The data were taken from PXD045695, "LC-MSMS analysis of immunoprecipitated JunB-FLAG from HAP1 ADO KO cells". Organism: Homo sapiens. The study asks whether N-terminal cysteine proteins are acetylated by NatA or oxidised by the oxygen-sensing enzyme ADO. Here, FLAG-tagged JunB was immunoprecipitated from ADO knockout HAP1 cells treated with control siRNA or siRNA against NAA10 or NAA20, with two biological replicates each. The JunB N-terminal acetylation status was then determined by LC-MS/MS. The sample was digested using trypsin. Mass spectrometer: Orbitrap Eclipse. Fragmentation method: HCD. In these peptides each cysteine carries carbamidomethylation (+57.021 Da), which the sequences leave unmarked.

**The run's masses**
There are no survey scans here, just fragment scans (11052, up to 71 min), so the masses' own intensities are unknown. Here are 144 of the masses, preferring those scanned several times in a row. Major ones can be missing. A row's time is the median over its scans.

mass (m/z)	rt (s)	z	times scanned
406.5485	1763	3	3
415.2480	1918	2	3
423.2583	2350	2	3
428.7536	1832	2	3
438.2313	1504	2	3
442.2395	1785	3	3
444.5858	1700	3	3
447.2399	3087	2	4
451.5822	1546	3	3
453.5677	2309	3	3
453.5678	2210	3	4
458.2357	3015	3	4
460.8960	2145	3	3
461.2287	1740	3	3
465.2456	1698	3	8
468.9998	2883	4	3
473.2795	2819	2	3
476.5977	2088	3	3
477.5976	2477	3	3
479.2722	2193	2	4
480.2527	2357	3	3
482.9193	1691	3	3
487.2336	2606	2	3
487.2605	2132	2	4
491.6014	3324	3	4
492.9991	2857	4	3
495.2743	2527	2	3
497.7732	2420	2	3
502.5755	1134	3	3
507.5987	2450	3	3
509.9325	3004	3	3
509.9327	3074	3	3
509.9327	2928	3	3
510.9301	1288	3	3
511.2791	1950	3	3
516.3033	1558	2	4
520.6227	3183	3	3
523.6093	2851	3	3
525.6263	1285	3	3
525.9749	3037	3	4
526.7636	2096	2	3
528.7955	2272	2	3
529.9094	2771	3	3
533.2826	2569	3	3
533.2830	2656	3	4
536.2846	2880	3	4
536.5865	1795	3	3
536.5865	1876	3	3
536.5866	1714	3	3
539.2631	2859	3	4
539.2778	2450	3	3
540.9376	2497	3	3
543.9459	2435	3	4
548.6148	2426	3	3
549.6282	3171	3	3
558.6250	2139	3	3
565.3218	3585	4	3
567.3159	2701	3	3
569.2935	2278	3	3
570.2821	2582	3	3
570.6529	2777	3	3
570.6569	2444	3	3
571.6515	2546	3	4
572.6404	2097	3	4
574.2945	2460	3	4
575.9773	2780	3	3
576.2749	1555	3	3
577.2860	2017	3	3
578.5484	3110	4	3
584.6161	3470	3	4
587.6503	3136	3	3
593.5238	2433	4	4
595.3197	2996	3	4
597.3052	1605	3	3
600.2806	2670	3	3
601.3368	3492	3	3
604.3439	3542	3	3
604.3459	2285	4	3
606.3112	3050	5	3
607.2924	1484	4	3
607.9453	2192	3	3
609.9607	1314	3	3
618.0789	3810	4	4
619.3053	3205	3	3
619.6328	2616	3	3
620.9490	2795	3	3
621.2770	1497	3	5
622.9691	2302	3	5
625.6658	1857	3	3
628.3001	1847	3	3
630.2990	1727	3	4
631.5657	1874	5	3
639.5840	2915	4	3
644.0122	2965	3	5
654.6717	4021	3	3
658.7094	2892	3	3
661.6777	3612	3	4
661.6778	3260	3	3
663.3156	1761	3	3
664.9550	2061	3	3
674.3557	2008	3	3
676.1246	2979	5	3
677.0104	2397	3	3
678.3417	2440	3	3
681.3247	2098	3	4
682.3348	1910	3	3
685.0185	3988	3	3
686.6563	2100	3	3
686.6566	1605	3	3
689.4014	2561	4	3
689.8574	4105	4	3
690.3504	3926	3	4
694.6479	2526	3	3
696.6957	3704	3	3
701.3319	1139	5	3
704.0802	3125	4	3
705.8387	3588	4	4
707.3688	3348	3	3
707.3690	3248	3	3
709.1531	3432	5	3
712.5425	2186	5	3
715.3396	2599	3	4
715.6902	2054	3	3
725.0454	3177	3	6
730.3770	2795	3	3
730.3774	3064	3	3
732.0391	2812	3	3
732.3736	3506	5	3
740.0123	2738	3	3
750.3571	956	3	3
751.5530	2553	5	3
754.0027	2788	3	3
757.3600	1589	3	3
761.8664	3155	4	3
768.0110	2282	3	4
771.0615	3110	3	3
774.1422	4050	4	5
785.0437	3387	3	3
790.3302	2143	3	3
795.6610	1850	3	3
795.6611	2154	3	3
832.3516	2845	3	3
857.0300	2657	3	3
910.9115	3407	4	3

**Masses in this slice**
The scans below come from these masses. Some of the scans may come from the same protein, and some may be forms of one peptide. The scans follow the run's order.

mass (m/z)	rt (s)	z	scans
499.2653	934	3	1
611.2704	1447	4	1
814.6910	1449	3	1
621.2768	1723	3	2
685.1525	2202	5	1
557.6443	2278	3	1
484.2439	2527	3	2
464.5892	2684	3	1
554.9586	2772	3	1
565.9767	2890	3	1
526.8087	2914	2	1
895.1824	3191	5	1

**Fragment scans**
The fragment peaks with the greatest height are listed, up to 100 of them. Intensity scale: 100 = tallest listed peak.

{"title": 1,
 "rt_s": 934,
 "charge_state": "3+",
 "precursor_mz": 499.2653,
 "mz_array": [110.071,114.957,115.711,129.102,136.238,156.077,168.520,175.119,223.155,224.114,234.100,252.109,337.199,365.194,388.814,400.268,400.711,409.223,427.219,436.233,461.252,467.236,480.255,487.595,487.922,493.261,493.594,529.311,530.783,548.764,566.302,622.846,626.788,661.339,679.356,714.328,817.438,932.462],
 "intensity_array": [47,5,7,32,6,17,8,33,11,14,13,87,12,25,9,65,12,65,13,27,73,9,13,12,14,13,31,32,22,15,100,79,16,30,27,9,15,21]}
Assignments: y1 175.119, y3 400.268, y4 529.311, y6 817.438, y6²⁺ 409.223, y7 932.462, y8²⁺ 530.783, y9²⁺ 566.302, y10²⁺ 622.846, y11³⁺ 461.252, b3 252.109, b4 365.194, b5 436.233, b7 679.356, b10²⁺ 548.764, b12²⁺ 661.339, y6-NH3²⁺ 400.711, b3-H2O 234.100, a3 224.114, a4 337.199, precursor-H2O³⁺ 493.261, precursor-NH3³⁺ 493.594, Imm-H 110.071
Putative peptide: GGHIAKDCKEPKR (99%)
From: CCHC-type zinc finger nucleic acid binding protein (CNBP, P62633)

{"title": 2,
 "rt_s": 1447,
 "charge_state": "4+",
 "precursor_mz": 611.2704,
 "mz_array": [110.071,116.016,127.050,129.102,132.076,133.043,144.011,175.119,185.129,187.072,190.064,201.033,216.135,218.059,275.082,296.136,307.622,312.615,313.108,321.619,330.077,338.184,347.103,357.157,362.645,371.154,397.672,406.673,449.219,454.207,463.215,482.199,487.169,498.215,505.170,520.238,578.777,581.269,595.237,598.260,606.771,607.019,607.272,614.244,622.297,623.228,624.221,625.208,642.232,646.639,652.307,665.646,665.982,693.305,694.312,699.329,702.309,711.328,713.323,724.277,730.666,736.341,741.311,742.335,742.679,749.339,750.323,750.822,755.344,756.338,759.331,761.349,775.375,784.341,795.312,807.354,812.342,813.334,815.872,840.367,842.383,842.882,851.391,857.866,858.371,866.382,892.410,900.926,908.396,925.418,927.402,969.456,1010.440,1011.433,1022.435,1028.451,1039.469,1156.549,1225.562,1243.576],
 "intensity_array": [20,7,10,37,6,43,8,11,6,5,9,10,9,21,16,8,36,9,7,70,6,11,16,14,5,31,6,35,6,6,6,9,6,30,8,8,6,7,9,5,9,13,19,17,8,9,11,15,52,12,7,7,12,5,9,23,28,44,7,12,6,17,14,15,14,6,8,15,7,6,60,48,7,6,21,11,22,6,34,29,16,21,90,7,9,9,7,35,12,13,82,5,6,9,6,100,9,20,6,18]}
Assignments: y1 175.119, y2 338.184, y3 498.215, y5 711.328, y6 840.367, y7 927.402, y8 1028.451, y9 1156.549, y9²⁺ 578.777, y10 1243.576, y10²⁺ 622.297, y11²⁺ 702.309, y12²⁺ 759.331, y13²⁺ 815.872, y14²⁺ 851.391, y15²⁺ 900.926, y16²⁺ 969.456, y16³⁺ 646.639, y17³⁺ 665.646, y18³⁺ 699.329, y20³⁺ 761.349, b2 218.059, b3 347.103, b5 505.170, b6 642.232, b6²⁺ 321.619, b7²⁺ 371.154, b8 812.342, b8²⁺ 406.673, b9 925.418, b9²⁺ 463.215, b10 1039.469, b10²⁺ 520.238, b16²⁺ 866.382, y4-NH3 595.237, y8-H2O 1010.440, y8-NH3 1011.433, y10-H2O 1225.562, y11-H2O²⁺ 693.305, y12-H2O²⁺ 750.323, y12-NH3²⁺ 750.822, y13-NH3²⁺ 807.354, y14-H2O²⁺ 842.383, y14-NH3²⁺ 842.882, y15-NH3²⁺ 892.410, b6-H2O 624.221, b6-H2O²⁺ 312.615, b8-H2O²⁺ 397.672, b9-H2O²⁺ 454.207, b10-NH3 1022.435, b14-H2O²⁺ 749.339, b16-NH3²⁺ 857.866, a1 133.043, a2 190.064, a8 784.341, precursor-H2O⁴⁺ 606.771, precursor-NH3⁴⁺ 607.019, internal AI 185.129, internal GE 187.072, internal SK 216.135, internal NC 275.082, internal TGH 296.136, Imm-H 110.071, precursor-NH3⁴⁺ iso1 607.272, y17³⁺ iso1 665.982, b16-NH3²⁺ iso1 858.371
Putative peptide: CGETGHVAINCSKTSEVNCYR (99%)
From: CCHC-type zinc finger nucleic acid binding protein (CNBP, P62633)

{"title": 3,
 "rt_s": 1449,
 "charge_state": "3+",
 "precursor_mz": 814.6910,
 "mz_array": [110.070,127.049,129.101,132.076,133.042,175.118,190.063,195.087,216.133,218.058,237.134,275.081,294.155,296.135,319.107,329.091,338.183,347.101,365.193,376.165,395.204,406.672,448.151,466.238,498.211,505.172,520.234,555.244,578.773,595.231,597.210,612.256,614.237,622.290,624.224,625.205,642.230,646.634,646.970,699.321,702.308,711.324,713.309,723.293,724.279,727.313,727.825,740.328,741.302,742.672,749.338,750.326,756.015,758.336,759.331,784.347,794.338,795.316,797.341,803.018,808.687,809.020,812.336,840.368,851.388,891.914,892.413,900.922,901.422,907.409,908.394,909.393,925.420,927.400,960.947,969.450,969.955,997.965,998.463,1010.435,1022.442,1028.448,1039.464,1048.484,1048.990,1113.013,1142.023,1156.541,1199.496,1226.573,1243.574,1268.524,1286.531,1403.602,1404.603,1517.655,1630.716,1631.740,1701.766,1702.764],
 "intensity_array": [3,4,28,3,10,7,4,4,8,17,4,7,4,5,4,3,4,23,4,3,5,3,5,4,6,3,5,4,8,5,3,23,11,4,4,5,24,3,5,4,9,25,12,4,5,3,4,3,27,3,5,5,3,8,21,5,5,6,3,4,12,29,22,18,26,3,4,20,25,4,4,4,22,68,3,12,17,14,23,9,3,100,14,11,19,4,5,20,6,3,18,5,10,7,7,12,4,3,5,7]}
Same neutral mass as scan 2, at another charge and at about the same time. Shared peaks include that scan's y9²⁺, y10, y10²⁺, y11²⁺, y12²⁺, y14²⁺, y15²⁺ and y16²⁺.
Assignments: y1 175.118, y2 338.183, y3 498.211, y4 612.256, y5 711.324, y6 840.368, y7 927.400, y8 1028.448, y9 1156.541, y9²⁺ 578.773, y10 1243.574, y10²⁺ 622.290, y11 1403.602, y11²⁺ 702.308, y12 1517.655, y12²⁺ 759.331, y13 1630.716, y14 1701.766, y14²⁺ 851.388, y15²⁺ 900.922, y16²⁺ 969.450, y17²⁺ 997.965, y18²⁺ 1048.484, y19²⁺ 1113.013, b2 218.058, b3 347.101, b4 448.151, b5 505.172, b6 642.230, b7 741.302, b8 812.336, b8²⁺ 406.672, b9 925.420, b10 1039.464, b10²⁺ 520.234, b11 1199.496, b12 1286.531, b14²⁺ 758.336, y4-NH3 595.231, y7-H2O 909.393, y8-H2O 1010.435, y12-H2O²⁺ 750.326, y15-H2O²⁺ 891.914, y15-NH3²⁺ 892.413, y16-NH3²⁺ 960.947, b3-H2O 329.091, b6-H2O 624.224, b7-H2O 723.293, b9-H2O 907.409, b10-NH3 1022.442, b12-H2O 1268.524, b14-H2O²⁺ 749.338, a1 133.042, a2 190.063, a3 319.107, a6 614.237, a7 713.309, precursor-H2O³⁺ 808.687, precursor-NH3³⁺ 809.020, internal GH 195.087, internal SK 216.133, internal HV 237.134, internal NC 275.081, internal GHV 294.155, internal TGH 296.135, internal GHVA 365.193, internal CSK 376.165, internal TGHV 395.204, Imm-H 110.070, y15²⁺ iso1 901.422, y16²⁺ iso1 969.955, y17²⁺ iso1 998.463, y18²⁺ iso1 1048.990, y11 iso1 1404.603, y14 iso1 1702.764
Putative peptide: CGETGHVAINCSKTSEVNCYR (99%)
From: CCHC-type zinc finger nucleic acid binding protein (CNBP, P62633)

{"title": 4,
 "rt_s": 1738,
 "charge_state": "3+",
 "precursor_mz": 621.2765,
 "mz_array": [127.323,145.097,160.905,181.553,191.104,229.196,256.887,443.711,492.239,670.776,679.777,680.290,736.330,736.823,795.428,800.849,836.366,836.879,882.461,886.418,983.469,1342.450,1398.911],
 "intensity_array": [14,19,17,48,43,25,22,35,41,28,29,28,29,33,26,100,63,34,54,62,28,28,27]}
Assignments: y2 191.104, b12²⁺ 679.777, b13²⁺ 736.330, b14²⁺ 800.849, b15²⁺ 836.366, b12-H2O²⁺ 670.776
Putative peptide: CGESGHLARECTIEATA (90%)
From: CCHC-type zinc finger nucleic acid binding protein (CNBP, P62633)

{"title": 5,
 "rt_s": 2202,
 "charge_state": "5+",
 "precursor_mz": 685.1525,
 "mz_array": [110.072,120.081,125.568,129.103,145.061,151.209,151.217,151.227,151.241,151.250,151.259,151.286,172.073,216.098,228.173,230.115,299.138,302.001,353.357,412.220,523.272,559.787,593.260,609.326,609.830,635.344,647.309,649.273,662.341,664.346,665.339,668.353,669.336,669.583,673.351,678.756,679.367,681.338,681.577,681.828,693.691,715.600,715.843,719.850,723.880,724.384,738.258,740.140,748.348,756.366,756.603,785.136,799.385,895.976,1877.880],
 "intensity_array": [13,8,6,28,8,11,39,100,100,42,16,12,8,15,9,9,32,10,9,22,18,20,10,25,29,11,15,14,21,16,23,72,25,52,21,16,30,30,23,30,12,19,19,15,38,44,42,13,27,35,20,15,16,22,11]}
Assignments: y5 649.273, y6 748.348, y9²⁺ 559.787, y10²⁺ 609.326, y11²⁺ 673.351, y12²⁺ 723.880, b2 216.098, b17²⁺ 895.976, y11-H2O²⁺ 664.346, b3-H2O 299.138, b4-H2O 412.220, Imm-F 120.081, y10²⁺ iso1 609.830, y12²⁺ iso1 724.384
Putative peptide: NTTIPTKKSQVFSTAADGQTQVEIKVCQGER (90%)
From: Stress-70 protein, mitochondrial (HSPA9, P38646)

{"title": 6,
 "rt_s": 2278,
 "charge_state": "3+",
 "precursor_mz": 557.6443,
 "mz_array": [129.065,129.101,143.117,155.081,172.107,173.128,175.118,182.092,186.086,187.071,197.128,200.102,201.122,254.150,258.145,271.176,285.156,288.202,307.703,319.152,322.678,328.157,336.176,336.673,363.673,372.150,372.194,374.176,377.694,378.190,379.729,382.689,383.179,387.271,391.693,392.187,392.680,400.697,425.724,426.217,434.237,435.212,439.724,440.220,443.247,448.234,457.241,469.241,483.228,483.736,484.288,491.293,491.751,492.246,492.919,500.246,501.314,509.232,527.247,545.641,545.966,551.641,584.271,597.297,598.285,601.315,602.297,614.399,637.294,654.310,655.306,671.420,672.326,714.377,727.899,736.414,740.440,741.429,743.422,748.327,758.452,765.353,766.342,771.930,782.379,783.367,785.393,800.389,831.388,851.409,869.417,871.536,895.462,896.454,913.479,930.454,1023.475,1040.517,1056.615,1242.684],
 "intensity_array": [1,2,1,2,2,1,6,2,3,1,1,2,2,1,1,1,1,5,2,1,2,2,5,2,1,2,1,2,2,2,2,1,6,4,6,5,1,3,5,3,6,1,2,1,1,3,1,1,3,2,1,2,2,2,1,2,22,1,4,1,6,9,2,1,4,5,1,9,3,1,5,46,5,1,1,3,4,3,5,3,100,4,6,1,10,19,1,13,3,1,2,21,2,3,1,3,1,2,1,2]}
Assignments: y1 175.118, y2 288.202, y3 387.271, y4 501.314, y5 614.399, y5²⁺ 307.703, y6 671.420, y7 758.452, y7²⁺ 379.729, y8 871.536, y10 1056.615, y12 1242.684, y14²⁺ 736.414, y15²⁺ 771.930, b2 200.102, b7 672.326, b8 800.389, b8²⁺ 400.697, b9 913.479, b9²⁺ 457.241, y2-NH3 271.176, y4-NH3 484.288, y7-H2O 740.440, y7-NH3 741.429, y9-H2O²⁺ 491.293, y14-NH3²⁺ 727.899, b2-H2O 182.092, b5-NH3 527.247, b6-H2O 597.297, b6-NH3 598.285, b7-NH3 655.306, b7-NH3²⁺ 328.157, b8-H2O 782.379, b8-NH3 783.367, b8-H2O²⁺ 391.693, b8-NH3²⁺ 392.187, b9-H2O 895.462, b9-NH3 896.454, b9-H2O²⁺ 448.234, b10-H2O²⁺ 491.751, b10-NH3²⁺ 492.246, a2 172.107, precursor-H2O³⁺ 551.641, internal AG 129.065, internal IS-CO 173.128, internal GQ 186.086, internal DA 187.071, internal IS 201.122, internal ISG 258.145, internal GLN 285.156, internal DAGQ 372.150
Putative peptide: QATKDAGQISGLNVLR (99%)
From: Stress-70 protein, mitochondrial (HSPA9, P38646)

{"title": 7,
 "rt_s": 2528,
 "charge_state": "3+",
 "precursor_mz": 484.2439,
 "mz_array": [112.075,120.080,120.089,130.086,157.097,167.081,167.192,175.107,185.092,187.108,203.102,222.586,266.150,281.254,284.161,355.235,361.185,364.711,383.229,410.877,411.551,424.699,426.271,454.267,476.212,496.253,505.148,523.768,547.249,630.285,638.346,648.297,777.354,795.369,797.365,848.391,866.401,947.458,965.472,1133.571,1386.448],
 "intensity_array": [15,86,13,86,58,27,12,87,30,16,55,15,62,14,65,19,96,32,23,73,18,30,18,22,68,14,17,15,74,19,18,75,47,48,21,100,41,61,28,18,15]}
Assignments: y3 361.185, y4 476.212, y5 547.249, y6 648.297, y7 795.369, y8 866.401, y9 965.472, b2 203.102, y6-H2O 630.285, y7-H2O 777.354, y8-H2O 848.391, y8-H2O²⁺ 424.699, y9-H2O 947.458, y10-H2O²⁺ 523.768, y11-H2O 1133.571, b2-H2O 185.092, a2 175.107, internal SV 187.108, internal PSV-H2O 266.150, internal PSV 284.161, internal PSVV 383.229, internal PSVVA 454.267, Imm-F 120.080
Putative peptide: TTPSVVAFTADGER (99%)
From: Stress-70 protein, mitochondrial (HSPA9, P38646)

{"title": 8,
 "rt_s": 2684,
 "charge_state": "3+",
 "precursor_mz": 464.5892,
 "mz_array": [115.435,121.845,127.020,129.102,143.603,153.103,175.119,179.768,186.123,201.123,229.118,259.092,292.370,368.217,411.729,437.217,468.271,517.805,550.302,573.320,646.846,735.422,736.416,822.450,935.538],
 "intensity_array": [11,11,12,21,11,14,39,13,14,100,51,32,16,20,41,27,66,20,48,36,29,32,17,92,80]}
Assignments: y1 175.119, y3 437.217, y4 550.302, y6 735.422, y6²⁺ 368.217, y7 822.450, y7²⁺ 411.729, y8 935.538, y8²⁺ 468.271, y9²⁺ 517.805, y11²⁺ 646.846, b2 229.118, y10-H2O²⁺ 573.320, a2 201.123, internal GK 186.123, internal EE 259.092
Putative peptide: VEEVLSGKLFDR (99%)
From: Fatty acyl-CoA reductase 1 (FAR1, Q8WVX9)

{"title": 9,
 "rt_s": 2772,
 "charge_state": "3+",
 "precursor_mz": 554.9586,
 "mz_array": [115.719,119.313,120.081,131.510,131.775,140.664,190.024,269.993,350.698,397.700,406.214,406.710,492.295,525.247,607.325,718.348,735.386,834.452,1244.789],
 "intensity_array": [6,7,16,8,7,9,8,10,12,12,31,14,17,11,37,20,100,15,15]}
Assignments: y4 492.295, y5 607.325, y6 735.386, y7 834.452, y6-NH3 718.348, b7-H2O²⁺ 406.214, b7-NH3²⁺ 406.710, Imm-F 120.081
Putative peptide: M(ox)PKVQQTVQDLFGR (90%)
From: Stress-70 protein, mitochondrial (HSPA9, P38646)

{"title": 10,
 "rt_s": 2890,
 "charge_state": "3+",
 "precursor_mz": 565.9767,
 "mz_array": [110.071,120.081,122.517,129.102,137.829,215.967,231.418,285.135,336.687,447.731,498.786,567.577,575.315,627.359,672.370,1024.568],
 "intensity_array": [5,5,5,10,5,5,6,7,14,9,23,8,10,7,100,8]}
Assignments: y5 575.315, y6 672.370, y6²⁺ 336.687, b2 285.135, b9 1024.568, b8-NH3²⁺ 447.731, Imm-H 110.071, Imm-F 120.081
Putative peptide: HFGLKDVNIPTLEGR (60%)
From: Disks large-associated protein 5 (DLGAP5, Q15398), if the peptide is right

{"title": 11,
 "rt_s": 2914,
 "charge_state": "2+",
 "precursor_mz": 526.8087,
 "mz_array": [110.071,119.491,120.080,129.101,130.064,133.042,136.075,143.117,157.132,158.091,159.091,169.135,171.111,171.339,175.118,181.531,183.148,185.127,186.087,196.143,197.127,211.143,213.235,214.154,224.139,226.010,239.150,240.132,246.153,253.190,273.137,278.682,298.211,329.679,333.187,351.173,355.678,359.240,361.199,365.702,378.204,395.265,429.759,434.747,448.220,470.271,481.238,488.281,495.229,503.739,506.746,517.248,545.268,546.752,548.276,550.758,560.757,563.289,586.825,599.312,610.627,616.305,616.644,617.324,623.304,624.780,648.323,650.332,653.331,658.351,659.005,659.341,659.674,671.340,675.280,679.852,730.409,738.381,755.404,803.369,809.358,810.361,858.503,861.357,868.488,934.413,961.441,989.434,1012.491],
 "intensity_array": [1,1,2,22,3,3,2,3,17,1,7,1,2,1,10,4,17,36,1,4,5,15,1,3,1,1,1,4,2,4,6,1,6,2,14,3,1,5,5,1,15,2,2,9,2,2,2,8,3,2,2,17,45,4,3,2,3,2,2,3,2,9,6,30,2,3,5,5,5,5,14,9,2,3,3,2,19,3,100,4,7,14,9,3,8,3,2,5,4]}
Assignments: y1 175.118, y3 333.187, y5 545.268, y5²⁺ 273.137, y6 658.351, y6²⁺ 329.679, y7 755.404, y7²⁺ 378.204, y8 868.488, y8²⁺ 434.747, b2 185.127, b3 298.211, b4 395.265, y1-NH3 158.091, y7-NH3 738.381, a2 157.132, internal LP-CO 183.148, internal LP 211.143
Putative peptide: ALLPLPDGTR (99%)
From: Growth factor receptor-bound protein 14 (GRB14, Q14449)
Probable co-eluting peptide: MKEREEMWQKIEELAR/4 at m/z 527.27, with y3 359.240, y4 488.281, y5 617.324, y6 730.409, b6 803.369, y7 858.503, b7 934.413

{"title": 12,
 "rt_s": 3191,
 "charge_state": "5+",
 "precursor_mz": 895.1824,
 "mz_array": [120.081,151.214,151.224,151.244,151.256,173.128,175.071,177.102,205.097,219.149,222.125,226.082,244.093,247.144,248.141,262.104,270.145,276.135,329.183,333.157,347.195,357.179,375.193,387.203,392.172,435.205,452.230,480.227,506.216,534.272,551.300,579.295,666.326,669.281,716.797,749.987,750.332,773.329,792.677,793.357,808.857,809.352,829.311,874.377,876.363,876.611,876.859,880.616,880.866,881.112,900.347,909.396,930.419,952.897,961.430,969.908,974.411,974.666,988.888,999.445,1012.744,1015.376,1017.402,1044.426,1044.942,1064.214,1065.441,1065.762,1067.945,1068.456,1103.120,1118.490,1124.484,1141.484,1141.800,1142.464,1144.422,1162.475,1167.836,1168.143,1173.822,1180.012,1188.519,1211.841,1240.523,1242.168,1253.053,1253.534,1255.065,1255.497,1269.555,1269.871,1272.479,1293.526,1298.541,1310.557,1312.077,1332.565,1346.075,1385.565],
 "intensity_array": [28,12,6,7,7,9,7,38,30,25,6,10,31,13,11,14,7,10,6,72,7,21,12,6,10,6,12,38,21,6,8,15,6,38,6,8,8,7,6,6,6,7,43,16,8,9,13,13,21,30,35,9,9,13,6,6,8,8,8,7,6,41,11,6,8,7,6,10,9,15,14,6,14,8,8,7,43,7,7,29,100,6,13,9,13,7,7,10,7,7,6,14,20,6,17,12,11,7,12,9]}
Assignments: y3 392.172, y4 506.216, y5 669.281, y6 829.311, y7 900.347, y8 1015.376, y9 1144.422, y10 1272.479, y11 1385.565, y17²⁺ 1044.426, y19²⁺ 1141.484, y27³⁺ 1103.120, y29³⁺ 1173.822, y31³⁺ 1240.523, y33³⁺ 1298.541, b2 205.097, b3 333.157, b4 480.227, b5 579.295, b6 666.326, a2 177.102, a4 452.230, a5 551.300, internal SS 175.071, internal FV-CO 219.149, internal SSS-H2O 244.093, internal FV 247.144, internal FQ-CO 248.141, internal SSS 262.104, internal FQ 276.135, internal DLQ 357.179, Imm-F 120.081
Putative peptide: GFQFVSSSLPDICYRCGESGHLAKDCDLQEDACYNCGR (99%)
From: CCHC-type zinc finger nucleic acid binding protein (CNBP, P62633)

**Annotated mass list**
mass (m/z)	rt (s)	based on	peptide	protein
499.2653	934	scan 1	GGHIAKDCKEPKR	CNBP
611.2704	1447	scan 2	CGETGHVAINCSKTSEVNCYR	CNBP
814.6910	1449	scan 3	CGETGHVAINCSKTSEVNCYR	CNBP
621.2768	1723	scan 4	CGESGHLARECTIEATA	CNBP
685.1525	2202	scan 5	NTTIPTKKSQVFSTAADGQTQVEIKVCQGER	HSPA9
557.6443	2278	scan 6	QATKDAGQISGLNVLR	HSPA9
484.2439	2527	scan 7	TTPSVVAFTADGER	HSPA9
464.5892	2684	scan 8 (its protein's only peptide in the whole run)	VEEVLSGKLFDR	FAR1 (rests on one peptide)
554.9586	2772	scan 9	M(ox)PKVQQTVQDLFGR	HSPA9
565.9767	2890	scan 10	HFGLKDVNIPTLEGR (uncertain)	DLGAP5, if the peptide is right
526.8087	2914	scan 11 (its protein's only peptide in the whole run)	ALLPLPDGTR	GRB14 (rests on one peptide)
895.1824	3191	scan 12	GFQFVSSSLPDICYRCGESGHLAKDCDLQEDACYNCGR	CNBP

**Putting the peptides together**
- Scans 1, 2, 3, 4 and 12: 4 peptides of CCHC-type zinc finger nucleic acid binding protein (CNBP, P62633). These scans cover residues 42-92 and 140-177 of its 177 residues.
- Scans 5, 6, 7 and 9: 4 peptides of Stress-70 protein, mitochondrial (HSPA9, P38646). These scans cover residues 86-99, 203-218, 392-405 and 461-491 of its 679 residues.